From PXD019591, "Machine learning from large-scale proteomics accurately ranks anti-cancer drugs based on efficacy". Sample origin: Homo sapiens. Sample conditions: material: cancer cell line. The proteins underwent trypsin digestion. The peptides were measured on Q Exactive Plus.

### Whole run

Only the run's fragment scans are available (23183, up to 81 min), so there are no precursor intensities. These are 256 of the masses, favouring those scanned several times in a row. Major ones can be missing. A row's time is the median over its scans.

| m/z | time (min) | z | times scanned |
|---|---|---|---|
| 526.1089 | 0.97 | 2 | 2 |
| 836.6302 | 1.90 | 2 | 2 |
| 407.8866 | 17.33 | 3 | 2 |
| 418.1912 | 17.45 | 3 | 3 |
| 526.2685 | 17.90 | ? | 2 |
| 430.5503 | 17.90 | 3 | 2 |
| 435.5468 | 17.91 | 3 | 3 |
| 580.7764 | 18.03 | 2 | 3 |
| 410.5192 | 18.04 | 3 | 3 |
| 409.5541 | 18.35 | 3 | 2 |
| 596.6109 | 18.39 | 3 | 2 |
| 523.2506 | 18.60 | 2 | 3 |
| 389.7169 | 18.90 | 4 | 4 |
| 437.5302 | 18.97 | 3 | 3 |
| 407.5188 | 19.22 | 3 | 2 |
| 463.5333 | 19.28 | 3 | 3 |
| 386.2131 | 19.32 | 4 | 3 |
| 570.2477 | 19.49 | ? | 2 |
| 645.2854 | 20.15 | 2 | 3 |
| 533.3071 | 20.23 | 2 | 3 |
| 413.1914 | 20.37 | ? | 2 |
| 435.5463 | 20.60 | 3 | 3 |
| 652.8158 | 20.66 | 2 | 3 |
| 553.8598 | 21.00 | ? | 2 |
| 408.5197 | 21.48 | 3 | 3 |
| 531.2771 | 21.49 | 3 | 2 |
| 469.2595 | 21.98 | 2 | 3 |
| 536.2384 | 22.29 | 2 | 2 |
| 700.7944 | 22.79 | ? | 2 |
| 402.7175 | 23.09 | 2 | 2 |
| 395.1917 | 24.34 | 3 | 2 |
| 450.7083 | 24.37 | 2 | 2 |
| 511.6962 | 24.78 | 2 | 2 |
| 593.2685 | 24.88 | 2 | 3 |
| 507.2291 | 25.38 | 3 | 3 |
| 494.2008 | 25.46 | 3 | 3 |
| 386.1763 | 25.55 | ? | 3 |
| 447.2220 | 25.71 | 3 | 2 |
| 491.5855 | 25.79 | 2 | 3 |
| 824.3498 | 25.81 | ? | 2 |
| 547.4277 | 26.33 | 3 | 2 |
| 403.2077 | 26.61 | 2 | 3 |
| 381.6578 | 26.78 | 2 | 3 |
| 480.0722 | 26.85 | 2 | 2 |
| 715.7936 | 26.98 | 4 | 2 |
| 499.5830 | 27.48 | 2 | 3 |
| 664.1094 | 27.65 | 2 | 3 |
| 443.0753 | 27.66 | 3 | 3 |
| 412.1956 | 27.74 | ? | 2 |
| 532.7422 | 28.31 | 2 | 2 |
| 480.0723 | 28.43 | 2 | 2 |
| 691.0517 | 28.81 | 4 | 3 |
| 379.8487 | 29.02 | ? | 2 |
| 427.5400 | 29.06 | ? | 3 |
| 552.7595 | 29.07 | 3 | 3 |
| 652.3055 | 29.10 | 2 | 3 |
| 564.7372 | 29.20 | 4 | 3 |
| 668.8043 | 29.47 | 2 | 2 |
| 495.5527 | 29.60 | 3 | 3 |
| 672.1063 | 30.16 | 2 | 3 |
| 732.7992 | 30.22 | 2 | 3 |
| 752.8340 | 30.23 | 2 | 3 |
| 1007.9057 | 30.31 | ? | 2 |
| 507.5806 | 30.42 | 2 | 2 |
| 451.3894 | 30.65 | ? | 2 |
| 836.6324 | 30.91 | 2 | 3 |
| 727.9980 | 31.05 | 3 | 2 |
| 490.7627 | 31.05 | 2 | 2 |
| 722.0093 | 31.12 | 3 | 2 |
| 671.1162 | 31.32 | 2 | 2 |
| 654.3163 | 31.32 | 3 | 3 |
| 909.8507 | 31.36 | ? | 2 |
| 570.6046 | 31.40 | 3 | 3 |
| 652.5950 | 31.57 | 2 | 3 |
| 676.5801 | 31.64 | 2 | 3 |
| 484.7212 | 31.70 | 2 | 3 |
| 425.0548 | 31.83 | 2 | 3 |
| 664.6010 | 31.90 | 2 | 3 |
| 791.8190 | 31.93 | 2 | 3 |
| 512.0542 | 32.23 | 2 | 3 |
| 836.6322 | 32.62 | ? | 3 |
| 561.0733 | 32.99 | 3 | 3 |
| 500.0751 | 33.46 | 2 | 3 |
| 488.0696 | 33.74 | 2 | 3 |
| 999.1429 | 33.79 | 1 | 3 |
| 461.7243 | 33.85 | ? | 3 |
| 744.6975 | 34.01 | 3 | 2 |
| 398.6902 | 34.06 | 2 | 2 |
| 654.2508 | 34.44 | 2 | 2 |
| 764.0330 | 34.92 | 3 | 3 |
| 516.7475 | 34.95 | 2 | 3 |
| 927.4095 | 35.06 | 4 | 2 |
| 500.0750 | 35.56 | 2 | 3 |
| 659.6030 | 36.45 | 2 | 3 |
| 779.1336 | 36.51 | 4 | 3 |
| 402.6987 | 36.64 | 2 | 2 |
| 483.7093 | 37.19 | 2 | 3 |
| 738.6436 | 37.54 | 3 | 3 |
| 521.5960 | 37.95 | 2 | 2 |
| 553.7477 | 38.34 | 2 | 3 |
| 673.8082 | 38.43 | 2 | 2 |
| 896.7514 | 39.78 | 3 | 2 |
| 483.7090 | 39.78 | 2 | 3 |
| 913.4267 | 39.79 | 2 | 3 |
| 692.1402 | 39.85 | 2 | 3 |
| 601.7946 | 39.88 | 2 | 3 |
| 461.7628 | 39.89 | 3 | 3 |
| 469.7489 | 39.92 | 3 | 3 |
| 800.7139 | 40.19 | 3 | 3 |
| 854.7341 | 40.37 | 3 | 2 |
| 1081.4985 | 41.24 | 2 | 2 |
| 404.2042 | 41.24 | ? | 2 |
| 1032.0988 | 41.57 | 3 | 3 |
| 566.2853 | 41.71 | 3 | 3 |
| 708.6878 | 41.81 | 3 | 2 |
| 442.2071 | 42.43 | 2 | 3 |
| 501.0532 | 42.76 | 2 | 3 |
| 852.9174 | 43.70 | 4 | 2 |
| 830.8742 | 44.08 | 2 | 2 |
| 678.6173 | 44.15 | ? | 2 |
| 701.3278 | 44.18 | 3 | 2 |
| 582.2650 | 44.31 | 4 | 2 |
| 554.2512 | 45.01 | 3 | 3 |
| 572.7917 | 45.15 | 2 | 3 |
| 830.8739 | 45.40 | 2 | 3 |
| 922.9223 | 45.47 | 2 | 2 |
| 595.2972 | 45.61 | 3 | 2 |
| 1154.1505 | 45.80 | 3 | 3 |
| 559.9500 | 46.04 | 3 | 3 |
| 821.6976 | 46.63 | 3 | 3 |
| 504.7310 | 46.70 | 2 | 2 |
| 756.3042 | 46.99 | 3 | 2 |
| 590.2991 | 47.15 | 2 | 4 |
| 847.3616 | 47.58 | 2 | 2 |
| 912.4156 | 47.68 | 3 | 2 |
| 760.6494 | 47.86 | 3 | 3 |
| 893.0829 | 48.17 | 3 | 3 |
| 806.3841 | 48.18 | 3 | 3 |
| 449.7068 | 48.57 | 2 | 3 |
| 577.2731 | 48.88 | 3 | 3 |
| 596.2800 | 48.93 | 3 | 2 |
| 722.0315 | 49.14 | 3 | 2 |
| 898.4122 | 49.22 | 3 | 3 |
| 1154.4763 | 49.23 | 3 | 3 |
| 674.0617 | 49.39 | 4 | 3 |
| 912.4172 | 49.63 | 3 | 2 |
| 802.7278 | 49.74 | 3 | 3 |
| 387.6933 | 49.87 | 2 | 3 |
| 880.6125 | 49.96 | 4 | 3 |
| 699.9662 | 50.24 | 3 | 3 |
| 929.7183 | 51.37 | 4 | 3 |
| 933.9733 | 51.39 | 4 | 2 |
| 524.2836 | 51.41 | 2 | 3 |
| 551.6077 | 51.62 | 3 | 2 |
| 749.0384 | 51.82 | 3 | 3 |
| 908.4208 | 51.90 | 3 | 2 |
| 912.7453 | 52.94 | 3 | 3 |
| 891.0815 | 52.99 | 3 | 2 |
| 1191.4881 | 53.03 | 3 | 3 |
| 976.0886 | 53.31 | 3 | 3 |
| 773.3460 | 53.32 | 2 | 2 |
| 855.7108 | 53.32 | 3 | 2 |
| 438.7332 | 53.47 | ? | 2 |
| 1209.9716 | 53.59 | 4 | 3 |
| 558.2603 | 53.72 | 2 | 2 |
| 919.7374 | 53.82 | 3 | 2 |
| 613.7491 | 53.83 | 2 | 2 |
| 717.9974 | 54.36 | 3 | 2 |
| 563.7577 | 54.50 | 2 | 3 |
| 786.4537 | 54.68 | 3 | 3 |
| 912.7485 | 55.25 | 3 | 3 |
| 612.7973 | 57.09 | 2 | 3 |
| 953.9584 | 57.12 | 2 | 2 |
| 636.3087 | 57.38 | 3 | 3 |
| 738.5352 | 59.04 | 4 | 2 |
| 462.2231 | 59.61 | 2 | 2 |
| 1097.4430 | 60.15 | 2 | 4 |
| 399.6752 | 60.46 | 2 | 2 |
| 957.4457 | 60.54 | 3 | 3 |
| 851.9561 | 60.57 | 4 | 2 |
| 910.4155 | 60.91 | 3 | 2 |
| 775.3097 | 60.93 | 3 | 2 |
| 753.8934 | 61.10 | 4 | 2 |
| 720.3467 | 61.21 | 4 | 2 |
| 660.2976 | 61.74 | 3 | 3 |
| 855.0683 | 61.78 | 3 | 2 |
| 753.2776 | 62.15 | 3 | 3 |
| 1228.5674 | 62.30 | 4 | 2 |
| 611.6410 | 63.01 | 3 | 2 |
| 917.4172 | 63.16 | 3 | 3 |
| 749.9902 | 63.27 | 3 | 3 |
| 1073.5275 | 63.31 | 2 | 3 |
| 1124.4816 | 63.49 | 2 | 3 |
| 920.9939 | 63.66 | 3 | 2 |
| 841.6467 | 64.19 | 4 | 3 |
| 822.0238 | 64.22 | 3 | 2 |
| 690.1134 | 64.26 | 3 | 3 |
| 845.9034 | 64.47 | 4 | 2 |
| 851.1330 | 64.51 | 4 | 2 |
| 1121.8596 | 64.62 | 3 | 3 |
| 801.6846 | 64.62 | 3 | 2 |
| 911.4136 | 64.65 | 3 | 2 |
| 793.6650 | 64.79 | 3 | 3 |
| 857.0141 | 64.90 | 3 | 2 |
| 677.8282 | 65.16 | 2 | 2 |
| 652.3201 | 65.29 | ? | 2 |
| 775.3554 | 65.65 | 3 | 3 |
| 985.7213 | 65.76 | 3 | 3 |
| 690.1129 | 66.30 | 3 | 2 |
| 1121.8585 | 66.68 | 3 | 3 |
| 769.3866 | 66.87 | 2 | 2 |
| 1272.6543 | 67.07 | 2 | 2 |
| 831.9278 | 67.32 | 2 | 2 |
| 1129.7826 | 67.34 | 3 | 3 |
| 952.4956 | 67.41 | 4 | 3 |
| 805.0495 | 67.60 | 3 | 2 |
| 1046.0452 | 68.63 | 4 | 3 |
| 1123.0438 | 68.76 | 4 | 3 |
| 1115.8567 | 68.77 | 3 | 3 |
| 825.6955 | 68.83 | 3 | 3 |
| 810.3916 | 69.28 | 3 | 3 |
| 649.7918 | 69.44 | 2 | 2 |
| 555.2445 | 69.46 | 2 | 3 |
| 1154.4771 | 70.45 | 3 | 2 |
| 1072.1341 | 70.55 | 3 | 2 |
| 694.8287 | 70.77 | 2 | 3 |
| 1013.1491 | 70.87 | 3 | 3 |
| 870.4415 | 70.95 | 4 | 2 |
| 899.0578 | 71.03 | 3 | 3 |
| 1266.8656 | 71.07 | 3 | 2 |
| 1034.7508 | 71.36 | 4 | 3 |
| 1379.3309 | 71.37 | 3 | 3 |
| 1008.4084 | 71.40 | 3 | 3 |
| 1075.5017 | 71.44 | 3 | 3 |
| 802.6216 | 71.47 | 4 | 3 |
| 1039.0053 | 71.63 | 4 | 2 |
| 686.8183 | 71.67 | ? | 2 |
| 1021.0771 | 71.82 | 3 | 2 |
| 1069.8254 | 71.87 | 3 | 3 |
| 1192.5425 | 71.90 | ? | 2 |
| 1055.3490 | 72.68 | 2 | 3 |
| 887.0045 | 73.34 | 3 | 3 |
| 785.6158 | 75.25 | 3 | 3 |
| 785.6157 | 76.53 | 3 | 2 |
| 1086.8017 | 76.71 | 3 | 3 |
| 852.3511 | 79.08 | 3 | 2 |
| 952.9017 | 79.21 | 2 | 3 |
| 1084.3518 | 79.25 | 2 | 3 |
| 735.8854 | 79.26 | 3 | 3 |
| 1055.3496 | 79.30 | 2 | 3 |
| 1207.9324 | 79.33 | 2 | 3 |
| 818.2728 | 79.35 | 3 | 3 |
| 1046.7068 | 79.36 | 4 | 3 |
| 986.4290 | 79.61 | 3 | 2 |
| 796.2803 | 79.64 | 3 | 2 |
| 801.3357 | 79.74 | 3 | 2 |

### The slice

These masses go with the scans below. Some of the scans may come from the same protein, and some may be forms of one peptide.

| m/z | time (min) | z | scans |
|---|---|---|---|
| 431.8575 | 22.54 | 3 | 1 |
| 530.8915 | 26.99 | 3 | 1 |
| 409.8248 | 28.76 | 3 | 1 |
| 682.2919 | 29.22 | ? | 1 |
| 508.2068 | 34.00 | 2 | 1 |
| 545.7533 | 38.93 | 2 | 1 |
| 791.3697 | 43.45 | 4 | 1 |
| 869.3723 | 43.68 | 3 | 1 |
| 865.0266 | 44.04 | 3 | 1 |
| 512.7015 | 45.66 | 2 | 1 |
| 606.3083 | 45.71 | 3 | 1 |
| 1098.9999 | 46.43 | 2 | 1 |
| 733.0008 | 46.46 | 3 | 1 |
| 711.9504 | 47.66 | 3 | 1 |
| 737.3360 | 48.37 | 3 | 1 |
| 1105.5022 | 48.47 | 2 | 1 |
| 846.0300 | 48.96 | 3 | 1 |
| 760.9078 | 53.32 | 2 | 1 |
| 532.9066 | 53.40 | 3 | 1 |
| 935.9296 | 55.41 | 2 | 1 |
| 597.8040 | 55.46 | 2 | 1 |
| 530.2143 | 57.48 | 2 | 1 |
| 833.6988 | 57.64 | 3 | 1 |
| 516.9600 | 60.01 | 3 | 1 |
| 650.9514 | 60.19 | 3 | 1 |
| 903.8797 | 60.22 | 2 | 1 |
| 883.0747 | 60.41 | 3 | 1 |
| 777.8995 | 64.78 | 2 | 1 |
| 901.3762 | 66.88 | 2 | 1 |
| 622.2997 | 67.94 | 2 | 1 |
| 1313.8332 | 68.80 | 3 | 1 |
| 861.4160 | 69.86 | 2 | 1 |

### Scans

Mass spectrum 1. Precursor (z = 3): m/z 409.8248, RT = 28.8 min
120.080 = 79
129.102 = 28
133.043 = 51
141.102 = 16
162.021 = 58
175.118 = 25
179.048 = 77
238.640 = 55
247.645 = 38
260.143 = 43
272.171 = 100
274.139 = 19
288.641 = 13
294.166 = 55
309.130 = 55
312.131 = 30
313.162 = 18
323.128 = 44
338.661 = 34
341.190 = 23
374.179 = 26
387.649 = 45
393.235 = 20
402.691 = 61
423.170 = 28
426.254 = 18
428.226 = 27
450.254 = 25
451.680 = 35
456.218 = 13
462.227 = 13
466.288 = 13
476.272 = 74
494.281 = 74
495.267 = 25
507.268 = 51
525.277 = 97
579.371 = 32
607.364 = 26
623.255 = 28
Putative IDs: {"SRS[Phospho]PHEAGFC[Carbamidomethyl]": "65%", "S[Phospho]RSPHEAGFC[Carbamidomethyl]": "30%"}
The doubt is over which residue is modified.
Source protein: RNA-binding protein 12 (RBM12, Q9NTZ6)
Identified fragments under the best match: 120.080 = immonium F, 179.048 = y_1, 402.691 = b_8-98^2+, 133.043 = immonium C(cam), 387.649 = b_6^2+, 323.128 = b_5^2+, 451.680 = b_8^2+, 338.661 = b_6-98^2+, 423.170 = b_7^2+, 374.179 = b_7-98^2+, 274.139 = b_5-98^2+, 313.162 = b_3-98

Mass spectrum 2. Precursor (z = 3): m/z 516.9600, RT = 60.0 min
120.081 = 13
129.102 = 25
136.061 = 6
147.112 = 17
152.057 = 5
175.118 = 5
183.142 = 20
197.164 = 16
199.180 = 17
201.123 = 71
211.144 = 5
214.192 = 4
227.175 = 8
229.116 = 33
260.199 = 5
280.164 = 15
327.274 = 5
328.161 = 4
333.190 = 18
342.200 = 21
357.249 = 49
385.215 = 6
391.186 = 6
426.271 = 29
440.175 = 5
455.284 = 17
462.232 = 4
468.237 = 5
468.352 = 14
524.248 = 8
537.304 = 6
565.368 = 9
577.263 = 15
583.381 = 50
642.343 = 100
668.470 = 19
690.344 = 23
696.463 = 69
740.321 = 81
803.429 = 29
Putative IDs: {"KIILDLISES[Phospho]PIK": "98%"}
Source protein: Heterogeneous nuclear ribonucleoprotein K (HNRNPK, P61978)
Identified fragments: 642.343 = y_6-98, 740.321 = y_6, 201.123 = internal-IS, 696.463 = b_6, 583.381 = b_5, 357.249 = y_3, 229.116 = internal-LD, 426.271 = y_4-98, 129.102 = y_1-18, 342.200 = internal-ILD, 668.470 = a_6, 199.180 = internal-II-28, 147.112 = y_1, 455.284 = internal-IILD, 468.352 = b_4, 565.368 = b_5-18, 524.248 = y_4, 227.175 = internal-II, 211.144 = internal-PI, 327.274 = a_3, 260.199 = y_2, 214.192 = a_2

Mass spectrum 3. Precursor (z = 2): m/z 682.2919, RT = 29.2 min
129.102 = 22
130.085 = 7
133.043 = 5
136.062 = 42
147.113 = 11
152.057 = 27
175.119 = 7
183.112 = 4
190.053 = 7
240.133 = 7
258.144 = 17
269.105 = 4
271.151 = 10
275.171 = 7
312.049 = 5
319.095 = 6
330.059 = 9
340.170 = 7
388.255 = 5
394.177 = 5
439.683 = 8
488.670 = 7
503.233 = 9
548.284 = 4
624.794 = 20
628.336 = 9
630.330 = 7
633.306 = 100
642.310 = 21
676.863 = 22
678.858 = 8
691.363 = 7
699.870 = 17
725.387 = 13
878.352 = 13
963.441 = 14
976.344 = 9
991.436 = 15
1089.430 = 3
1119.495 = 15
Putative IDs: {"RNS[Phospho]YTNC[Carbamidomethyl]LQK": "95%"}
Source protein: Ras-responsive element-binding protein 1 (RREB1, Q92766)
Identified fragments: 633.306 = p-98^2+, 129.102 = y_1-18, 258.144 = y_2-17, 1119.495 = b_9-98, 991.436 = b_8-98, 878.352 = b_7-98, 147.113 = y_1, 271.151 = b_2, 503.233 = b_4-98, 439.683 = b_7-98^2+, 488.670 = b_7^2+, 130.085 = y_1-17, 340.170 = b_3-98, 275.171 = y_2, 388.255 = y_3, 133.043 = immonium C(cam), 548.284 = y_4

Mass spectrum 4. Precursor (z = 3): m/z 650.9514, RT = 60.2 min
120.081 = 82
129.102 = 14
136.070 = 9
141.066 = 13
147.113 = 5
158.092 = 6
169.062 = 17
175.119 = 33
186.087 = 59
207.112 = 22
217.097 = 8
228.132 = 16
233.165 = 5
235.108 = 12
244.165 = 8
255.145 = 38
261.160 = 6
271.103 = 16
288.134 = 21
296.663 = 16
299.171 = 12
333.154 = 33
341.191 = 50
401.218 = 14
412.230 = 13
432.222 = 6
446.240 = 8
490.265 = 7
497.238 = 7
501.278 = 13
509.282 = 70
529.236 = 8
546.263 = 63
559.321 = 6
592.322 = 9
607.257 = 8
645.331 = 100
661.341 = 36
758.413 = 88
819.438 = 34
Putative IDs: {"FSAAC[Carbamidomethyl]N[Deamidated]FS[Phospho]NILVNQER": "50%", "FSAAC[Carbamidomethyl]NFS[Phospho]N[Deamidated]ILVNQER": "40%"}
Source protein: Endonuclease/exonuclease/phosphatase family domain-containing protein 1 (EEPD1, Q7L9B9)
Identified fragments under the best match: 645.331 = y_5, 758.413 = y_6, 120.081 = immonium F, 546.263 = y_4, 175.119 = y_1, 207.112 = a_2, 288.134 = b_3-18, 228.132 = internal-NI, 235.108 = b_2, 217.097 = b_2-18, 529.236 = y_4-17, 158.092 = y_1-17, 432.222 = y_3

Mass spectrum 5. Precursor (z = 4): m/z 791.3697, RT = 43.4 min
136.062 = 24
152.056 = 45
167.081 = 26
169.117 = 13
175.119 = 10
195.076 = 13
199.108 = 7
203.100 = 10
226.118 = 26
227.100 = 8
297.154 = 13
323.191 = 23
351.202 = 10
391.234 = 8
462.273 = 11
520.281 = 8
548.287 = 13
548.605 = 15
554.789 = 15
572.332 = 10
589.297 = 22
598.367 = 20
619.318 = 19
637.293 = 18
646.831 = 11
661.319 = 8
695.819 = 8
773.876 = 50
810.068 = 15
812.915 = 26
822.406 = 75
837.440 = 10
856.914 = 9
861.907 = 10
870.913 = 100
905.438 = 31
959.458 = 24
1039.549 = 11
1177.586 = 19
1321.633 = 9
Putative IDs: {"AGADGPPAPPGAPQAPS[Phospho]PPQGSPQDQHHFLR": "90%"}
Source protein: Protein cramped-like (CRAMP1, Q96RY5)
Identified fragments: 822.406 = y_14^2+, 773.876 = y_13^2+, 905.438 = y_16-98^2+, 226.118 = internal-PGA, 959.458 = b_12, 589.297 = y_9^2+, 1177.586 = y_9, 637.293 = b_8, 548.605 = y_14^3+, 297.154 = internal-APQ, 837.440 = y_6, 175.119 = y_1, 572.332 = y_4, 1321.633 = y_11, 856.914 = y_15-98^2+, 661.319 = y_11^2+

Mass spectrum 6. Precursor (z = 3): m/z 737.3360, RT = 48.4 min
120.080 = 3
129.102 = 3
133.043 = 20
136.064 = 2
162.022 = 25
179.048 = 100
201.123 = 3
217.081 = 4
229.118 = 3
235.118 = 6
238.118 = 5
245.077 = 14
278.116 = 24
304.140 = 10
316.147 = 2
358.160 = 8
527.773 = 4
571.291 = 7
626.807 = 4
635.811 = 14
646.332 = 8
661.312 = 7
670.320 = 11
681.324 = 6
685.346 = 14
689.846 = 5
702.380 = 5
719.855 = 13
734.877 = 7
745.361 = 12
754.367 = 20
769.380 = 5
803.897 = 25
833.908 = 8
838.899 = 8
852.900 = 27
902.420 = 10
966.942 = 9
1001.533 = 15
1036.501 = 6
Putative IDs: {"APS[Phospho]PHVVQENLHSEVVEVC[Carbamidomethyl]": "95%"}
Source protein: E3 ubiquitin-protein ligase MYCBP2 (MYCBP2, O75592)
Identified fragments: 179.048 = y_1, 803.897 = b_15-98^2+, 278.116 = y_2, 754.367 = b_14-98^2+, 133.043 = immonium C(cam), 902.420 = b_16^2+, 966.942 = b_17^2+, 646.332 = b_12-98^2+, 571.291 = b_6-98, 235.118 = internal-PH, 689.846 = b_13-98^2+, 238.118 = b_3-98, 217.081 = internal-SE, 201.123 = internal-EV-28, 229.118 = internal-EV, 316.147 = internal-SEV

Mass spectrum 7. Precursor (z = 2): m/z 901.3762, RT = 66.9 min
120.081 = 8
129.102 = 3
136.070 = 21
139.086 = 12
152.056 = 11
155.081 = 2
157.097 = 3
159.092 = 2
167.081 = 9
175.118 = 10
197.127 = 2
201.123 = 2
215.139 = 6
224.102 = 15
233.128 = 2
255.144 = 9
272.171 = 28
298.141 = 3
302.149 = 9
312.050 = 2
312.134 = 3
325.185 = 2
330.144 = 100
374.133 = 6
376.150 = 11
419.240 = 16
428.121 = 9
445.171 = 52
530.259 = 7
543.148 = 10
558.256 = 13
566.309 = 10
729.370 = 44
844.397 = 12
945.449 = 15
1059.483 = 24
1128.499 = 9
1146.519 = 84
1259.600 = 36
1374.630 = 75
Putative IDs: {"S[Phospho]PYDISNTDYFFPR": "99%"}
Source protein: Interleukin-6 receptor subunit alpha (IL6R, P08887)
Identified fragments: 330.144 = b_3-98, 1146.519 = y_9, 1374.630 = y_11, 445.171 = b_4-98, 729.370 = y_5, 1259.600 = y_10, 272.171 = y_2, 1059.483 = y_8, 419.240 = y_3, 945.449 = y_7, 558.256 = b_5-98, 844.397 = y_6, 376.150 = internal-PYD, 175.118 = y_1, 566.309 = y_4, 543.148 = b_4, 255.144 = y_2-17, 167.081 = b_2-98, 428.121 = b_3, 1128.499 = y_9-18, 120.081 = immonium F, 201.123 = internal-IS

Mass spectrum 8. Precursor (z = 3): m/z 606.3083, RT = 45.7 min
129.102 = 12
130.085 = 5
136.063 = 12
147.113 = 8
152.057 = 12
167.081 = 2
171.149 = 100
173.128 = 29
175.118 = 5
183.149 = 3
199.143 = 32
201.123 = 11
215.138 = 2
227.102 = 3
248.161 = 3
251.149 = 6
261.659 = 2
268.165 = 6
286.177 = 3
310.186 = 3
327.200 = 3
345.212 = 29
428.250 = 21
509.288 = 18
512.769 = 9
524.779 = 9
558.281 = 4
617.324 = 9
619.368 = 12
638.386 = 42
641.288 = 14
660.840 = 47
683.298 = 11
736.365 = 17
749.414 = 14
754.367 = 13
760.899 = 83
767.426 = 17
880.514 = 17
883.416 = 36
Putative IDs: {"VVSISSEHLEPIT[Phospho]PTK": "99%"}
Source protein: Transcription elongation factor SPT5 (SUPT5H, O00267)
Identified fragments: 171.149 = a_2, 760.899 = y_14-98^2+, 660.840 = y_12-98^2+, 638.386 = y_6-98, 199.143 = b_2, 345.212 = y_3, 173.128 = internal-SI-28, 428.250 = y_4-98, 509.288 = y_9-98^2+, 767.426 = y_7-98, 736.365 = y_6, 880.514 = y_8-98, 129.102 = y_1-18, 201.123 = internal-SI, 617.324 = y_11-98^2+, 147.113 = y_1, 268.165 = b_3-18, 251.149 = internal-HL, 130.085 = y_1-17, 558.281 = y_9^2+, 248.161 = y_2, 327.200 = y_3-18, 286.177 = b_3, 227.102 = internal-EP

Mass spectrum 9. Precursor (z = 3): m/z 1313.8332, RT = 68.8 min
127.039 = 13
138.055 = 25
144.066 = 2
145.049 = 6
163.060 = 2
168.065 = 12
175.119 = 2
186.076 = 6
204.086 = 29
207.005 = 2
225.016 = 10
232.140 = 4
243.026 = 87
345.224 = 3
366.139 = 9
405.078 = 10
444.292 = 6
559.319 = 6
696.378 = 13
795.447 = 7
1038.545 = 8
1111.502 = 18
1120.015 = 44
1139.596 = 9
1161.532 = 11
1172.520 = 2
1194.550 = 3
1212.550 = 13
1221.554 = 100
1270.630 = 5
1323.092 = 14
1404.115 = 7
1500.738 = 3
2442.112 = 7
Putative IDs: unassigned

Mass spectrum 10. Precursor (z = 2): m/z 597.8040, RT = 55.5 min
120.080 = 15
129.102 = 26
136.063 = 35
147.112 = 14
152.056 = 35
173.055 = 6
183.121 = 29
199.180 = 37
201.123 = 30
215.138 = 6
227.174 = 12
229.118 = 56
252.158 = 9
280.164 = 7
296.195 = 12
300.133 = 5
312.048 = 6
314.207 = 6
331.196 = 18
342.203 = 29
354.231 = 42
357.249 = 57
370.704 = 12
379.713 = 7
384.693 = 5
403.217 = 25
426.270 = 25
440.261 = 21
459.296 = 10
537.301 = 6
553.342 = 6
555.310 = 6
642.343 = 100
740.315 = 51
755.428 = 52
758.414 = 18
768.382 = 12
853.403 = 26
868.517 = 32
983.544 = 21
Relative to scan 2, the neutral mass is about 354.26 Da lighter. The peaks in common include that scan's y_1, y_3 and y_6. Moved by the same mass: scan 2's b_5 to 229.118 (b_2 here), b_6 to 342.203 (b_3 here).
Putative IDs: {"LDLISES[Phospho]PIK": "99%"}
Source protein: Heterogeneous nuclear ribonucleoprotein K (HNRNPK, P61978)
Identified fragments: 642.343 = y_6-98, 357.249 = y_3, 229.118 = b_2, 755.428 = y_7-98, 740.315 = y_6, 199.180 = internal-LI-28, 868.517 = y_8-98, 201.123 = a_2, 342.203 = b_3, 129.102 = y_1-18, 853.403 = y_7, 426.270 = y_4-98, 983.544 = y_9-98, 147.112 = y_1, 227.174 = internal-LI, 555.310 = y_5-98, 314.207 = a_3

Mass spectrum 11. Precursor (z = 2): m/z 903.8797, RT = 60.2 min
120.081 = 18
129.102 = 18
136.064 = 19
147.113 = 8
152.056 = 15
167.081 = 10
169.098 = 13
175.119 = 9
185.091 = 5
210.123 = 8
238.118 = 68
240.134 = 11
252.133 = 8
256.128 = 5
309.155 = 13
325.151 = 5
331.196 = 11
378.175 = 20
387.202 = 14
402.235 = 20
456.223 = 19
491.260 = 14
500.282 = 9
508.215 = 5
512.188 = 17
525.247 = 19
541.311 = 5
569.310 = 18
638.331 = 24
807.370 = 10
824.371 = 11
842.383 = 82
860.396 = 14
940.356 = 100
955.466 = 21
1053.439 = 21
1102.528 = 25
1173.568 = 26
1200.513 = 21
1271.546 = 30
Putative IDs: {"LSS[Phospho]PAAFLPAC[Carbamidomethyl]NS[Phospho]PSK": "65%", "LS[Phospho]SPAAFLPAC[Carbamidomethyl]NS[Phospho]PSK": "20%"}
The doubt is over which residue is modified.
Source protein: C2 domain-containing protein 5 (C2CD5, Q86YS7)
Identified fragments under the best match: 940.356 = y_8, 842.383 = y_8-98, 1271.546 = y_11, 1173.568 = y_11-98, 1102.528 = y_10-98, 955.466 = y_9-98, 1053.439 = y_9, 1200.513 = y_10, 129.102 = y_1-18, 120.081 = immonium F, 387.202 = internal-PAAF, 169.098 = internal-PA, 240.134 = internal-PAA, 331.196 = y_3, 167.081 = internal-PS-18, 500.282 = internal-PAAFL, 147.113 = y_1, 185.091 = internal-PS

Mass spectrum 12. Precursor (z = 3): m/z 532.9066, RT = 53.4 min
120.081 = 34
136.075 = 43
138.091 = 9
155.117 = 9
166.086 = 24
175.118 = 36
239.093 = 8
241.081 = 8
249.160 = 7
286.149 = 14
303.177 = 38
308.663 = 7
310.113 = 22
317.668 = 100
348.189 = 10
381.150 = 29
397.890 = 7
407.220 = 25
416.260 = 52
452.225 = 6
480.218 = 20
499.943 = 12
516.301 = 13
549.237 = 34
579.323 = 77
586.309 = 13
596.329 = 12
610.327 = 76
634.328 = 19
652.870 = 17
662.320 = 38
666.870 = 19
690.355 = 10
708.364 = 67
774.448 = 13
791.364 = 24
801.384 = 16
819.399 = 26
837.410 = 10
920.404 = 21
Putative IDs: {"DGHAVS[Phospho]IEEYLQR": "99%"}
Source protein: Zinc finger E-box-binding homeobox 2 (ZEB2, O60315)
Identified fragments: 579.323 = y_4, 708.364 = y_5, 416.260 = y_3, 136.075 = immonium Y, 662.320 = b_7-98, 303.177 = y_2, 175.118 = y_1, 549.237 = b_6-98, 381.150 = b_4, 819.399 = y_6-18, 791.364 = b_8-98, 310.113 = b_3, 920.404 = b_9-98, 480.218 = b_5, 286.149 = y_2-17, 690.355 = y_5-18, 837.410 = y_6, 452.225 = a_5

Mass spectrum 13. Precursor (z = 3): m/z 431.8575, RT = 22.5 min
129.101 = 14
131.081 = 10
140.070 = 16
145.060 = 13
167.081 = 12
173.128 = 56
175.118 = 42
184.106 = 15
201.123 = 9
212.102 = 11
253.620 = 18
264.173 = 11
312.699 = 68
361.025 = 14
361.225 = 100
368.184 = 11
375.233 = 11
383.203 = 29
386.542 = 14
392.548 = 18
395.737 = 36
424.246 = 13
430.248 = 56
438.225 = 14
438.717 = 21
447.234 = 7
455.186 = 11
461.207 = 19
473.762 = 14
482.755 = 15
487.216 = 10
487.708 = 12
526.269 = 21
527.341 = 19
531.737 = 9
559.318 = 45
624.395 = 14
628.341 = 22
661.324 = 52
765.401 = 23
Putative IDs: {"GSSAQHS[Phospho]PSSLR": "99%"}
Source protein: Endonuclease/exonuclease/phosphatase family domain-containing protein 1 (EEPD1, Q7L9B9)
Identified fragments: 559.318 = y_5, 175.118 = y_1, 383.203 = y_7-98^2+, 765.401 = y_7-98, 628.341 = y_6-98, 526.269 = y_10-98^2+, 482.755 = y_9-98^2+, 145.060 = b_2, 487.708 = y_8-17^2+, 375.233 = y_3, 487.216 = y_8-18^2+, 531.737 = y_9^2+, 447.234 = y_8-98^2+

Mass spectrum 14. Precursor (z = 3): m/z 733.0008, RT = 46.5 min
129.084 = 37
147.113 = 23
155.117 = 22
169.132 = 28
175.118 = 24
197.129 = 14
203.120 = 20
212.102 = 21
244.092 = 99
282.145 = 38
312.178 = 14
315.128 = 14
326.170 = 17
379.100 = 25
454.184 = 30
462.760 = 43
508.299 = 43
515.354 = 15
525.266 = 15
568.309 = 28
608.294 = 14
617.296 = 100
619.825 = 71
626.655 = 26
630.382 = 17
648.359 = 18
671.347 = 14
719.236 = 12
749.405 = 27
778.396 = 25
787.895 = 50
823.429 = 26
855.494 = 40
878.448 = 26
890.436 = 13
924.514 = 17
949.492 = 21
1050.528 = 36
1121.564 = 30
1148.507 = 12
Putative IDs: {"[Gln->pyro-Glu]-QVAGDAPVEQATAETAS[Phospho]PVHR": "98%"}
Source protein: Ras-responsive element-binding protein 1 (RREB1, Q92766)
Identified fragments: 244.092 = internal-AGD, 787.895 = y_15-98^2+, 508.299 = y_4, 282.145 = b_3, 1050.528 = y_10-98, 1121.564 = y_11-98, 749.405 = y_7-98, 878.448 = y_8-98, 175.118 = y_1, 949.492 = y_9-98, 648.359 = y_6-98, 326.170 = internal-PVE, 525.266 = internal-PVEQA, 312.178 = y_2, 315.128 = internal-AGDA, 1148.507 = y_10

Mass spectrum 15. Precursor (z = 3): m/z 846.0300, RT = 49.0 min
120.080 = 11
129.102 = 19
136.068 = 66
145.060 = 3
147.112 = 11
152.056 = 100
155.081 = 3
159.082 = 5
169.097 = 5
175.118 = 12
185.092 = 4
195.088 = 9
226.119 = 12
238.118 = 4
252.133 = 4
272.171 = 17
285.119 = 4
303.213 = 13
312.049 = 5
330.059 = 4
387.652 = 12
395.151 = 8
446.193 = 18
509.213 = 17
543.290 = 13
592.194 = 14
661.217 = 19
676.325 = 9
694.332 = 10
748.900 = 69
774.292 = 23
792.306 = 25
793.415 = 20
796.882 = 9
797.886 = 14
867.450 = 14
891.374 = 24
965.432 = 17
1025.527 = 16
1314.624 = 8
Putative IDs: {"HGS[Phospho]MVSLVSGASGYSATSTSS[Phospho]FKK": "30%", "HGS[Phospho]MVSLVSGASGYSATSTS[Phospho]SFKK": "25%", "HGS[Phospho]MVSLVSGASGYSATS[Phospho]TSSFKK": "15%", "HGS[Phospho]MVSLVSGASGYSATST[Phospho]SSFKK": "10%", "something else": "20%"}
The doubt is over which residue is modified.
Source protein: Ceramide transfer protein (CERT1, Q9Y5P4)
Identified fragments under the best match: 792.306 = b_7, 891.374 = b_8, 774.292 = b_7-18, 129.102 = y_1-18, 661.217 = b_6-18, 446.193 = b_8^2+, 965.432 = y_8, 509.213 = b_10-18^2+, 1025.527 = y_10-98, 867.450 = y_8-98, 592.194 = b_5, 387.652 = b_7-18^2+, 147.112 = y_1, 120.080 = immonium F, 694.332 = b_7-98, 195.088 = b_2, 395.151 = b_4-98

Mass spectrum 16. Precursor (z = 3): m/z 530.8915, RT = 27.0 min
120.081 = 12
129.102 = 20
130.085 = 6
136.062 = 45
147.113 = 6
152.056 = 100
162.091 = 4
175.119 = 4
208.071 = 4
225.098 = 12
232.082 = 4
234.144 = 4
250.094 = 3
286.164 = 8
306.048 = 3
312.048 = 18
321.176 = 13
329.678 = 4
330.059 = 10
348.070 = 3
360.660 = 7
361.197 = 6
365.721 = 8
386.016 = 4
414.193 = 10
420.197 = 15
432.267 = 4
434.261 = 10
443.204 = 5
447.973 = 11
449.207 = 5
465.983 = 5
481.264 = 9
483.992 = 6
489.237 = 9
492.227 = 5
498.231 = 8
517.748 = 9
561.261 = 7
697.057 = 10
Putative IDs: {"FSHSGS[Phospho]YSSHISSK": "50%", "FSHSGSYS[Phospho]SHISSK": "40%", "FSHSGSYSS[Phospho]HISSK": "10%"}
The doubt is over which residue is modified.
Source protein: Zinc finger E-box-binding homeobox 2 (ZEB2, O60315) (or a close relative)
Identified fragments under the best match: 129.102 = y_1-18, 321.176 = y_3, 120.081 = immonium F, 434.261 = y_4, 489.237 = y_9-98^2+, 517.748 = y_10-98^2+, 498.231 = p-98^3+, 286.164 = y_5^2+, 561.261 = y_11-98^2+, 147.113 = y_1, 130.085 = y_1-17, 234.144 = y_2, 329.678 = y_6^2+

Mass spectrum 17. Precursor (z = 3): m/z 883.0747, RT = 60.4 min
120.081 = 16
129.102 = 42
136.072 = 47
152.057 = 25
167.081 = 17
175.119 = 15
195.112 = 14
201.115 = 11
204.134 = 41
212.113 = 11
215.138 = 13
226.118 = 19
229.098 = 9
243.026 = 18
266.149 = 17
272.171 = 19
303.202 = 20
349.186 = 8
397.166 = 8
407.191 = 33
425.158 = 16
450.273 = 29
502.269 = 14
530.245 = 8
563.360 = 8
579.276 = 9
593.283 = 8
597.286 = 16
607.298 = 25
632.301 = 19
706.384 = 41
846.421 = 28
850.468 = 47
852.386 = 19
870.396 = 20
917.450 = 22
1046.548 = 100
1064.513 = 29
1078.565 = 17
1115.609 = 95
Putative IDs: {"YGGPPPDSVYSGQQPS[Phospho]VGTEIFVGK at M+1": "90%"}
Source protein: Heterogeneous nuclear ribonucleoprotein Q (SYNCRIP, O60506)
Identified fragments: 1115.609 = y_11-98, 850.468 = y_8, 129.102 = y_1-18, 204.134 = y_2, 407.191 = internal-PPPD, 450.273 = y_4, 607.298 = y_11^2+, 870.396 = b_9, 303.202 = y_3, 852.386 = b_9-18, 120.081 = immonium F, 349.186 = internal-GPPP, 563.360 = y_5

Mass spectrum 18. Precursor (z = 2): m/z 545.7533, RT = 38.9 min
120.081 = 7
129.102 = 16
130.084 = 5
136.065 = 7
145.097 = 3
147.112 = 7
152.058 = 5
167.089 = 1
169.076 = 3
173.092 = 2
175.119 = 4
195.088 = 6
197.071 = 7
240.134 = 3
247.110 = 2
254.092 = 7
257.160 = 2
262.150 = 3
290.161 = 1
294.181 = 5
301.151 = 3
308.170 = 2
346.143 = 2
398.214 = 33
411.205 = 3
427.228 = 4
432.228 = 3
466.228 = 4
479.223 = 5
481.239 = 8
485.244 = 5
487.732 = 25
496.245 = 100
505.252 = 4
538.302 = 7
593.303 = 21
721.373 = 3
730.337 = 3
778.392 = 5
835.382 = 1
Putative IDs: {"KQS[Phospho]EPFFK": "90%"}
Source protein: Glucose-6-phosphate 1-dehydrogenase (G6PD, P11413)
Identified fragments: 129.102 = y_1-18, 120.081 = immonium F, 538.302 = y_4, 147.112 = y_1, 130.084 = y_1-17, 294.181 = y_2, 240.134 = b_2-17, 257.160 = b_2

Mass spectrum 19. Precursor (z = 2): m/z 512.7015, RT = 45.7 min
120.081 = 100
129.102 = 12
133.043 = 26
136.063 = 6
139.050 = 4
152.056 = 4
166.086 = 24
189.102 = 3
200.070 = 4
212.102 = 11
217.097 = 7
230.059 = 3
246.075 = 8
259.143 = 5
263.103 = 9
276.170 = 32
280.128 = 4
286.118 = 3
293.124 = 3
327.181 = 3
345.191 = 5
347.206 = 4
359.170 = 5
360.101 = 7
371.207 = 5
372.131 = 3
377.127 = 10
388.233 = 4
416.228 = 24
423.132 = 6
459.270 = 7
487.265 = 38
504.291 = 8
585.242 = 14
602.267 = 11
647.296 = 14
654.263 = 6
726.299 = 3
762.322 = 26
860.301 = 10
Putative IDs: {"KFS[Phospho]AAC[Carbamidomethyl]NF": "99%"}
Source protein: Endonuclease/exonuclease/phosphatase family domain-containing protein 1 (EEPD1, Q7L9B9)
Identified fragments: 120.081 = immonium F, 487.265 = b_5-98, 276.170 = b_2, 133.043 = immonium C(cam), 166.086 = y_1, 416.228 = b_4-98, 585.242 = b_5, 647.296 = b_6-98, 263.103 = y_2-17, 423.132 = y_3-17, 259.143 = b_2-17, 345.191 = b_3-98, 280.128 = y_2, 293.124 = b_5^2+

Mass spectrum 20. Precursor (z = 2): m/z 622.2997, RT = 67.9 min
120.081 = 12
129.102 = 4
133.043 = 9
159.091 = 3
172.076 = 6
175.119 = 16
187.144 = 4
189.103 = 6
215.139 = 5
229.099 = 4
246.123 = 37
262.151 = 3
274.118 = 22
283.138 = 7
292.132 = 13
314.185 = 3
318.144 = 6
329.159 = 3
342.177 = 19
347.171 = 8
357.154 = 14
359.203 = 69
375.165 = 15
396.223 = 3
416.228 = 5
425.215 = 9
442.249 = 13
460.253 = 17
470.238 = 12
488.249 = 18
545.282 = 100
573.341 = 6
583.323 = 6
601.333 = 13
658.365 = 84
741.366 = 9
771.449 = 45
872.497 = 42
Putative IDs: {"GS[Phospho]FTLLWPSR": "98%"}
Source protein: Unconventional myosin-Ig (MYO1G, B0I1T2)
Identified fragments: 545.282 = y_4, 658.365 = y_5, 359.203 = y_3, 771.449 = y_6, 872.497 = y_7, 274.118 = b_3-98, 342.177 = y_3-17, 488.249 = b_5-98, 175.119 = y_1, 375.165 = b_4-98, 601.333 = b_6-98, 120.081 = immonium F, 215.139 = internal-TL, 187.144 = internal-TL-28, 262.151 = y_2, 159.091 = immonium W

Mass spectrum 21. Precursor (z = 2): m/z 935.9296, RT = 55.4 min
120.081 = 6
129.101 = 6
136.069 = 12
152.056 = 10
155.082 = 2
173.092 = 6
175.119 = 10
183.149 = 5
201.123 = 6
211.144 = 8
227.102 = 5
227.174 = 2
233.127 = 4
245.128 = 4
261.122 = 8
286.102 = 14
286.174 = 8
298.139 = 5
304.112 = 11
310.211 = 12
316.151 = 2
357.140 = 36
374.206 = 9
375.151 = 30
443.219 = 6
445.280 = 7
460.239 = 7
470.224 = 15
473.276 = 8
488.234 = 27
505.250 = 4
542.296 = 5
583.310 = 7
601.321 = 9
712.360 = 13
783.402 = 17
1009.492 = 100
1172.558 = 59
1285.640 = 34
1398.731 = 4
Putative IDs: {"SDTAIIYPEAPEELS[Phospho]R": "98%"}
Source protein: Zinc finger E-box-binding homeobox 2 (ZEB2, O60315)
Identified fragments: 1009.492 = y_9-98, 1172.558 = y_10-98, 357.140 = b_4-18, 1285.640 = y_11-98, 375.151 = b_4, 488.234 = b_5, 783.402 = y_7-98, 470.224 = b_5-18, 286.102 = b_3-18, 712.360 = y_6-98, 304.112 = b_3, 175.119 = y_1, 601.321 = b_6, 374.206 = internal-IYP, 286.174 = internal-TAI, 261.122 = internal-YP, 460.239 = a_5, 583.310 = b_6-18, 173.092 = internal-TA, 227.102 = internal-PE, 298.139 = internal-PEA, 505.250 = y_9-98^2+, 233.127 = internal-YP-28, 1398.731 = y_12-98, 227.174 = internal-II, 155.082 = internal-TA-18

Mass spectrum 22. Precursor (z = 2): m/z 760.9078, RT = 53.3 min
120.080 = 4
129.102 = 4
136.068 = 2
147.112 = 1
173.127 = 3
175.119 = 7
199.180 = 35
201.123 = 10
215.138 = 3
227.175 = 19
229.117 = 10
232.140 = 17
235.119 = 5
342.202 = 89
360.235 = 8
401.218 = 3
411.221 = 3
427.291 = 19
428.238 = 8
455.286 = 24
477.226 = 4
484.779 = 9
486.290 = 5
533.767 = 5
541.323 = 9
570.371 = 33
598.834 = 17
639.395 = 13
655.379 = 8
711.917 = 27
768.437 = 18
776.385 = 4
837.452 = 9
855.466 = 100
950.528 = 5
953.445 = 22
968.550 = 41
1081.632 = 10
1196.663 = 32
Putative IDs: {"ILDLISES[Phospho]PIKGR": "99%"}
Source protein: Heterogeneous nuclear ribonucleoprotein K (HNRNPK, P61978)
Identified fragments: 855.466 = y_8-98, 342.202 = b_3, 968.550 = y_9-98, 199.180 = a_2, 570.371 = y_5, 1196.663 = y_11-98, 711.917 = p-98^2+, 455.286 = b_4, 953.445 = y_8, 427.291 = a_4, 227.175 = b_2, 768.437 = y_7-98, 232.140 = y_2, 598.834 = y_11-98^2+, 639.395 = y_6-98, 1081.632 = y_10-98, 229.117 = internal-LD, 201.123 = internal-IS, 541.323 = y_10-98^2+, 484.779 = y_9-98^2+, 360.235 = y_3, 428.238 = y_8-98^2+, 655.379 = y_12-98^2+, 175.119 = y_1, 533.767 = y_9^2+, 477.226 = y_8^2+, 173.127 = internal-IS-28

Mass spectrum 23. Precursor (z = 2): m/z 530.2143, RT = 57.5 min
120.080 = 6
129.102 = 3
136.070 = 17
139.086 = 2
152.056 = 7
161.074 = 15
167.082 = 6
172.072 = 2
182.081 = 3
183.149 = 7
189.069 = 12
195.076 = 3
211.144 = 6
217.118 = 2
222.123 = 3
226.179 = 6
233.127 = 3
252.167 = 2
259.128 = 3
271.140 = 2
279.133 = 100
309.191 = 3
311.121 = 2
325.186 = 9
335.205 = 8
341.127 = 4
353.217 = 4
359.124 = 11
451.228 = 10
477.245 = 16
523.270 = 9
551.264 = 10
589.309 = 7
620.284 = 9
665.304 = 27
Putative IDs: {"GMTS[Phospho]PINPY": "25%", "something else": "75%"}
Source protein: Zinc finger E-box-binding homeobox 2 (ZEB2, O60315), if the peptide is right
Identified fragments: 279.133 = y_2, 161.074 = a_2, 189.069 = b_2, 325.186 = internal-PIN, 182.081 = y_1

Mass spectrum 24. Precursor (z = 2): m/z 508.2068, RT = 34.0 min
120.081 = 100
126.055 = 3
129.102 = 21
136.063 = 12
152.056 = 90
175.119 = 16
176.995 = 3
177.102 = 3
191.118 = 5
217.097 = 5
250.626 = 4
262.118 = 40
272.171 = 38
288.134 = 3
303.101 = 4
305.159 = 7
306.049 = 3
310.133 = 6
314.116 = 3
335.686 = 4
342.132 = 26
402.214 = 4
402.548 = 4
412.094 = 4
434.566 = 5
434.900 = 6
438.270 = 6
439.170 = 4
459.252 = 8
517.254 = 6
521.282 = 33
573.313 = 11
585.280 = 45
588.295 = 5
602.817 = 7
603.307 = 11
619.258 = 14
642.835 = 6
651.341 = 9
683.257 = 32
Putative IDs: {"GGFAPM[Oxidation]S[Phospho]PR": "99%"}
Source protein: Transcription elongation factor SPT5 (SUPT5H, O00267)
Identified fragments: 120.081 = immonium F, 585.280 = y_5-98, 262.118 = b_3, 272.171 = y_2, 683.257 = y_5, 342.132 = y_5^2+, 175.119 = y_1, 619.258 = y_5-64, 310.133 = y_5-64^2+, 439.170 = y_3, 412.094 = internal-PM[Oxidation]S[Phospho]

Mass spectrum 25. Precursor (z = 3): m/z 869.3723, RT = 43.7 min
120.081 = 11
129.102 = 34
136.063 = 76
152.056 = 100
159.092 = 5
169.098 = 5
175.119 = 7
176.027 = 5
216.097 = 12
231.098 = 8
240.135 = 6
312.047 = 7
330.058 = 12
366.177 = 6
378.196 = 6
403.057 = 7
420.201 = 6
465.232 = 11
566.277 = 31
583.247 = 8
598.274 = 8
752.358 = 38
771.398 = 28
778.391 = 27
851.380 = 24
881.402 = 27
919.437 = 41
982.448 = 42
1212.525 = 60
Putative IDs: {"VEHNQS[Phospho]YSQAGITETEWTSGSSK": "40%", "VEHNQSYS[Phospho]QAGITETEWTSGSSK": "35%", "VEHNQSY[Phospho]SQAGITETEWTSGSSK": "10%"}
The doubt is over which residue is modified.
Source protein: Lamina-associated polypeptide 2, isoforms beta/gamma (TMPO, P42167)
Identified fragments under the best match: 1212.525 = y_11, 982.448 = y_9, 752.358 = y_7, 129.102 = y_1-18, 566.277 = y_6, 881.402 = y_8, 465.232 = y_5, 378.196 = y_4, 366.177 = b_3, 159.092 = immonium W

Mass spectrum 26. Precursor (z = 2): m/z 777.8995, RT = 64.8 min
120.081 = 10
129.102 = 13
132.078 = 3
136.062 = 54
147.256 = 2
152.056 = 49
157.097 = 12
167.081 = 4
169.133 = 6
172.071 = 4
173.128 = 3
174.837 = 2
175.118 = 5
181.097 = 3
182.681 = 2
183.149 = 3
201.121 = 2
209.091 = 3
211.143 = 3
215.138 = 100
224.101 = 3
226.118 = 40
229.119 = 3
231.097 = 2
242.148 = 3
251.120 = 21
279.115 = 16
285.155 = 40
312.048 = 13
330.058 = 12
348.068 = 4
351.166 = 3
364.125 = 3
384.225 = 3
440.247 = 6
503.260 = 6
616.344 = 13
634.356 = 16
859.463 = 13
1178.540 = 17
Putative IDs: {"GVQVPVS[Phospho]PGTIPQPV": "25%", "GVQVPVSPGT[Phospho]IPQPV": "15%", "something else": "60%"}
The doubt is over which residue is modified.
Source protein: Protein Jade-1 (JADE1, Q6IE81), if the peptide is right
Identified fragments under the best match: 215.138 = y_2, 285.155 = b_3, 129.102 = a_2, 157.097 = b_2, 440.247 = y_4, 384.225 = b_4, 364.125 = internal-PVS[Phospho]

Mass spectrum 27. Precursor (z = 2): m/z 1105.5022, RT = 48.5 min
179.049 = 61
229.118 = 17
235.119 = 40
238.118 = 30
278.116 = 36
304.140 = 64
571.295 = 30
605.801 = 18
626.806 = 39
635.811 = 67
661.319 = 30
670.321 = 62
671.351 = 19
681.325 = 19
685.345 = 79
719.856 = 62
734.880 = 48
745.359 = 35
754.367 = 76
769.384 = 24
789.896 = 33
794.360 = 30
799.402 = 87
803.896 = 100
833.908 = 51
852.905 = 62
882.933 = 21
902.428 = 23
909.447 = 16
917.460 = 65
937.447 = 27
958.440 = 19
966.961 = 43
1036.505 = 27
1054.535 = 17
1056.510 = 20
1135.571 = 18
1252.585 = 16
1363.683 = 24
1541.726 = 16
The same neutral mass as scan 6, in a different charge state and at about the same time. The peaks in common include that scan's b_16^2+, b_17^2+, y_1 and y_2.
Putative IDs: {"APS[Phospho]PHVVQENLHSEVVEVC[Carbamidomethyl]": "90%"}
Source protein: E3 ubiquitin-protein ligase MYCBP2 (MYCBP2, O75592)
Identified fragments: 803.896 = b_15-98^2+, 754.367 = b_14-98^2+, 852.905 = b_15^2+, 179.049 = y_1, 966.961 = b_17^2+, 626.806 = b_11^2+, 278.116 = y_2, 238.118 = b_3-98, 571.295 = b_6-98, 794.360 = b_14-18^2+, 902.428 = b_16^2+, 1056.510 = p-98^2+, 958.440 = y_8, 1252.585 = b_11, 1541.726 = y_13

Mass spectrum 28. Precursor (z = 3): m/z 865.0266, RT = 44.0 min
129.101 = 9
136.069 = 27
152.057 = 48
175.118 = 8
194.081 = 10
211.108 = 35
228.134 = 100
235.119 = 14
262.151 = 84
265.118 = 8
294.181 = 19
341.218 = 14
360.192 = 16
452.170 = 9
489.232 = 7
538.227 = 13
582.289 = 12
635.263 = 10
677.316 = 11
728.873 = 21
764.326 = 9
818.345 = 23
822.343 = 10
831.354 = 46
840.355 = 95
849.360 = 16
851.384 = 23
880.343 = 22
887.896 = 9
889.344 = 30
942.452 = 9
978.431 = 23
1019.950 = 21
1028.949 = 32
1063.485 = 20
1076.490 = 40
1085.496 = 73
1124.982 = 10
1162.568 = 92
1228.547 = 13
Putative IDs: {"VQLTYLPHGC[Carbamidomethyl]PKTS[Phospho]S[Phospho]EEEDSR": "30%", "VQLTYLPHGC[Carbamidomethyl]PKT[Phospho]SS[Phospho]EEEDSR": "20%", "VQLTYLPHGC[Carbamidomethyl]PKT[Phospho]S[Phospho]SEEEDSR": "15%", "VQLTY[Phospho]LPHGC[Carbamidomethyl]PKTSS[Phospho]EEEDSR": "5%", "something else": "30%"}
The doubt is over which residue is modified.
Source protein: Inositol hexakisphosphate and diphosphoinositol-pentakisphosphate kinase 2 (PPIP5K2, O43314), if the peptide is right
Identified fragments under the best match: 228.134 = b_2, 262.151 = y_2, 211.108 = b_2-17, 889.344 = y_15-98^2+, 341.218 = b_3, 677.316 = internal-PHGC[Carbamidomethyl]PK, 635.263 = y_5, 452.170 = internal-PHGC[Carbamidomethyl], 175.118 = y_1

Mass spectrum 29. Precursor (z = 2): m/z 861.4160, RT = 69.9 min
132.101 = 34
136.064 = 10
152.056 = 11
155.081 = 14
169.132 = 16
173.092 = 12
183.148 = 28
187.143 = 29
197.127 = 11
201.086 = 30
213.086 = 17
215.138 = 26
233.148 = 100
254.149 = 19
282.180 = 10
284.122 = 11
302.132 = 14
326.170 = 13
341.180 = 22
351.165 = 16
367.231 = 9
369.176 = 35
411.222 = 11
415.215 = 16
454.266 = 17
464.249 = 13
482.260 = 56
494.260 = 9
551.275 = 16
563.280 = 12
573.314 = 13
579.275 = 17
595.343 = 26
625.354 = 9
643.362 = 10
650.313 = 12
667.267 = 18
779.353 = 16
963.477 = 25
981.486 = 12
Putative IDs: {"IDGPVISES[Phospho]TPIAETI": "40%", "IDGPVISEST[Phospho]PIAETI": "35%", "IDGPVIS[Phospho]ESTPIAETI": "10%"}
The doubt is over which residue is modified.
Source protein: Lamina-associated polypeptide 2, isoforms beta/gamma (TMPO, P42167)
Identified fragments under the best match: 233.148 = y_2, 482.260 = b_5, 369.176 = internal-DGPV, 132.101 = y_1, 215.138 = y_2-18, 595.343 = b_6, 254.149 = internal-GPV, 454.266 = a_5, 415.215 = y_4-18, 302.132 = internal-AET, 464.249 = b_5-18, 981.486 = b_10-98, 284.122 = internal-AET-18, 411.222 = internal-PIAE, 643.362 = y_6, 282.180 = internal-PIA, 625.354 = y_6-18, 367.231 = internal-GPVI

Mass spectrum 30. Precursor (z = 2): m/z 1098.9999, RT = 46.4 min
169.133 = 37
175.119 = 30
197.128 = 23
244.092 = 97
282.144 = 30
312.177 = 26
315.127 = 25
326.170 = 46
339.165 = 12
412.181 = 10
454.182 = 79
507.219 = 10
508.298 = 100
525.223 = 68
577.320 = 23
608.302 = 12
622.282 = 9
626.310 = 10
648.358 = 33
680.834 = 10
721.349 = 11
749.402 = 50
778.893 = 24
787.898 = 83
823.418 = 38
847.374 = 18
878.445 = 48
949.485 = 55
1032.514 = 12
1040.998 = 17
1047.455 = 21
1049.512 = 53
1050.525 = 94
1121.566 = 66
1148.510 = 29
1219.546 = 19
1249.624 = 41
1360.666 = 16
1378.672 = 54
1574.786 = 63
The same neutral mass as scan 14, at another charge and at about the same time. The peaks in common include that scan's b_3, y_1, y_2, y_4 and y_10.
Putative IDs: {"[Gln->pyro-Glu]-QVAGDAPVEQATAETAS[Phospho]PVHR": "99%"}
Source protein: Ras-responsive element-binding protein 1 (RREB1, Q92766)
Identified fragments: 508.298 = y_4, 244.092 = internal-AGD, 1050.525 = y_10-98, 787.898 = y_15-98^2+, 525.223 = b_6, 1121.566 = y_11-98, 1574.786 = y_15-98, 949.485 = y_9-98, 1378.672 = y_13-98, 749.402 = y_7-98, 878.445 = y_8-98, 326.170 = internal-PVE, 1249.624 = y_12-98, 823.418 = y_16-98^2+, 169.133 = internal-PV-28, 648.358 = y_6-98, 175.119 = y_1, 282.144 = b_3, 1148.510 = y_10, 312.177 = y_2, 315.127 = internal-AGDA, 577.320 = y_5-98, 197.128 = internal-PV, 1047.455 = y_9, 1219.546 = y_11, 847.374 = y_7, 339.165 = b_4, 721.349 = b_8, 626.310 = internal-PVEQAT, 507.219 = b_6-18, 622.282 = b_7

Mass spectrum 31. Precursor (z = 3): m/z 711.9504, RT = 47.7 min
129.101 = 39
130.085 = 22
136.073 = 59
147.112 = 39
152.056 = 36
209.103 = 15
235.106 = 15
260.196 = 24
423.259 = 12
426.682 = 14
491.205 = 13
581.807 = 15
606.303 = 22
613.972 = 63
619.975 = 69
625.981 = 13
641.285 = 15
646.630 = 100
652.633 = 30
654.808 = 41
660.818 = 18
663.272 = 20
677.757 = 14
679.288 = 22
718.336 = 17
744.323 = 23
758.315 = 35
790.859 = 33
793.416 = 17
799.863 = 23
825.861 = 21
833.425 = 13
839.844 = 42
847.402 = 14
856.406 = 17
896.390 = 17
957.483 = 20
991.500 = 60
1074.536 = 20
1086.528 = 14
Putative IDs: {"S[Phospho]RS[Phospho]RS[Phospho]PHEAGFC[Carbamidomethyl]VYLK": "90%"}
Source protein: RNA-binding protein 12 (RBM12, Q9NTZ6)
Identified fragments: 129.101 = y_1-18, 147.112 = y_1, 260.196 = y_2, 744.323 = y_12^2+, 130.085 = y_1-17, 679.288 = p-98^3+, 957.483 = y_8, 660.818 = y_11^2+, 677.757 = b_11-98^2+, 1086.528 = y_9, 423.259 = y_3

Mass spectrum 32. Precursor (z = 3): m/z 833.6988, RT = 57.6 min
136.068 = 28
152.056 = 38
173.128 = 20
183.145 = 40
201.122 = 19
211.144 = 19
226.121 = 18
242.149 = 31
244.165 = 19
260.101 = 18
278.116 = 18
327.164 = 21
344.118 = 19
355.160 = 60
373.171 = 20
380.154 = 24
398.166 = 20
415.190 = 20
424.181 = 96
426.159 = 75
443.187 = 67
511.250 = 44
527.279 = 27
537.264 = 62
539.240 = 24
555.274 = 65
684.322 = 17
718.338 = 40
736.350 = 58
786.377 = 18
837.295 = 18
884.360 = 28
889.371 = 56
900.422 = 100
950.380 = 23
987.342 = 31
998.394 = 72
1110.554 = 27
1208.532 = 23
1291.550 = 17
Putative IDs: {"TS[Phospho]SAC[Carbamidomethyl]HILINNPINAC[Carbamidomethyl]ELS[Phospho]PK": "35%", "TSS[Phospho]AC[Carbamidomethyl]HILINNPINAC[Carbamidomethyl]ELS[Phospho]PK": "35%", "T[Phospho]SSAC[Carbamidomethyl]HILINNPINAC[Carbamidomethyl]ELS[Phospho]PK": "20%"}
The doubt is over which residue is modified.
Source protein: Centriolar coiled-coil protein of 110 kDa (CCP110, O43303)
Identified fragments under the best match: 900.422 = y_8-98, 998.394 = y_8, 884.360 = y_7, 1110.554 = y_10-98, 1208.532 = y_10, 950.380 = b_8, 244.165 = y_2, 837.295 = b_7, 786.377 = y_7-98, 1291.550 = b_11

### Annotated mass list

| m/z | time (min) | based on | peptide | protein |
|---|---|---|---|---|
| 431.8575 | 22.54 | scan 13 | GSSAQHS[Phospho]PSSLR | EEPD1 |
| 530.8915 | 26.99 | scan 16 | FSHSGS[Phospho]YSSHISSK (site uncertain) | ZEB2 (or a close relative) |
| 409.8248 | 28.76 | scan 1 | SRS[Phospho]PHEAGFC[Carbamidomethyl] (site uncertain) | RBM12 |
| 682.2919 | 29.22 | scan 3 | RNS[Phospho]YTNC[Carbamidomethyl]LQK | RREB1 |
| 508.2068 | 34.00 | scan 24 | GGFAPM[Oxidation]S[Phospho]PR | SUPT5H |
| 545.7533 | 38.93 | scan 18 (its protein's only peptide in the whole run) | KQS[Phospho]EPFFK | G6PD (rests on one peptide) |
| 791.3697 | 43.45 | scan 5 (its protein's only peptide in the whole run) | AGADGPPAPPGAPQAPS[Phospho]PPQGSPQDQHHFLR | CRAMP1 (rests on one peptide) |
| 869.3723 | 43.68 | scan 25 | VEHNQS[Phospho]YSQAGITETEWTSGSSK (site uncertain) | TMPO |
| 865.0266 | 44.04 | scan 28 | VQLTYLPHGC[Carbamidomethyl]PKTS[Phospho]S[Phospho]EEEDSR (only a guess) | PPIP5K2, if the peptide is right |
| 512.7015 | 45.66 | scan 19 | KFS[Phospho]AAC[Carbamidomethyl]NF | EEPD1 |
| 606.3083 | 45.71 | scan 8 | VVSISSEHLEPIT[Phospho]PTK | SUPT5H |
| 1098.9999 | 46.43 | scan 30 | [Gln->pyro-Glu]-QVAGDAPVEQATAETAS[Phospho]PVHR | RREB1 |
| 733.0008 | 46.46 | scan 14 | [Gln->pyro-Glu]-QVAGDAPVEQATAETAS[Phospho]PVHR | RREB1 |
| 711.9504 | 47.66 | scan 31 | S[Phospho]RS[Phospho]RS[Phospho]PHEAGFC[Carbamidomethyl]VYLK | RBM12 |
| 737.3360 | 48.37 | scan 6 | APS[Phospho]PHVVQENLHSEVVEVC[Carbamidomethyl] | MYCBP2 |
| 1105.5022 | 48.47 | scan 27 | APS[Phospho]PHVVQENLHSEVVEVC[Carbamidomethyl] | MYCBP2 |
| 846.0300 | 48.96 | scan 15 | HGS[Phospho]MVSLVSGASGYSATSTSS[Phospho]FKK (site uncertain) | CERT1 |
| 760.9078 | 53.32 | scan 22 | ILDLISES[Phospho]PIKGR | HNRNPK |
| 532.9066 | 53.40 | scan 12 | DGHAVS[Phospho]IEEYLQR | ZEB2 |
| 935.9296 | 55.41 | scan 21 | SDTAIIYPEAPEELS[Phospho]R | ZEB2 |
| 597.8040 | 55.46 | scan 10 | LDLISES[Phospho]PIK | HNRNPK |
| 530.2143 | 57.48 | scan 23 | GMTS[Phospho]PINPY (only a guess) | ZEB2, if the peptide is right |
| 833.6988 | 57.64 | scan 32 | TS[Phospho]SAC[Carbamidomethyl]HILINNPINAC[Carbamidomethyl]ELS[Phospho]PK (site uncertain) | CCP110 |
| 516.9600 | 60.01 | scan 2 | KIILDLISES[Phospho]PIK | HNRNPK |
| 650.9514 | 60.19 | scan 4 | FSAAC[Carbamidomethyl]N[Deamidated]FS[Phospho]NILVNQER (uncertain) | EEPD1 |
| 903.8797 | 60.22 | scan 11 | LSS[Phospho]PAAFLPAC[Carbamidomethyl]NS[Phospho]PSK (site uncertain) | C2CD5 |
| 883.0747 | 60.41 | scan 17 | YGGPPPDSVYSGQQPS[Phospho]VGTEIFVGK at M+1 | SYNCRIP |
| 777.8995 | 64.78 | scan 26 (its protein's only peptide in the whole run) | GVQVPVS[Phospho]PGTIPQPV (only a guess) | JADE1, if the peptide is right (rests on one peptide) |
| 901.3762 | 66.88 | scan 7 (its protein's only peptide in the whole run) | S[Phospho]PYDISNTDYFFPR | IL6R (rests on one peptide) |
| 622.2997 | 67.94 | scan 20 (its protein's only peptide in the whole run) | GS[Phospho]FTLLWPSR | MYO1G (rests on one peptide) |
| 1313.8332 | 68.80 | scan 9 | no label | - |
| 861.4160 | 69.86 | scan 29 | IDGPVISES[Phospho]TPIAETI (site uncertain) | TMPO |

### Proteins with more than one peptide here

- Scans 1 and 31: 2 peptides of RNA-binding protein 12 (RBM12, Q9NTZ6). These scans cover residues 420-435 of its 932 residues.
- Scans 2, 10 and 22: 3 peptides of Heterogeneous nuclear ribonucleoprotein K (HNRNPK, P61978). These scans cover residues 207-221 of its 463 residues.
- Scans 3, 14 and 30: 2 peptides of Ras-responsive element-binding protein 1 (RREB1, Q92766). These scans cover residues 1236-1245 and 1304-1324 of its 1687 residues.
- Scans 4, 13 and 19: 3 peptides of Endonuclease/exonuclease/phosphatase family domain-containing protein 1 (EEPD1, Q7L9B9). These scans cover residues 23-39 and 104-115 of its 569 residues.
- Scans 8 and 24: 2 peptides of Transcription elongation factor SPT5 (SUPT5H, O00267). These scans cover residues 660-668 and 1022-1037 of its 1087 residues.
- Scans 12, 16 and 21: 3 peptides of Zinc finger E-box-binding homeobox 2 (ZEB2, O60315). These scans cover residues 157-185 and 319-332 of its 1214 residues. 1 of the peptides could also come from a close relative. Scan 23 may belong here too.
- Scans 25 and 29: 2 peptides of Lamina-associated polypeptide 2, isoforms beta/gamma (TMPO, P42167). These scans cover residues 217-239 and 270-285 of its 454 residues.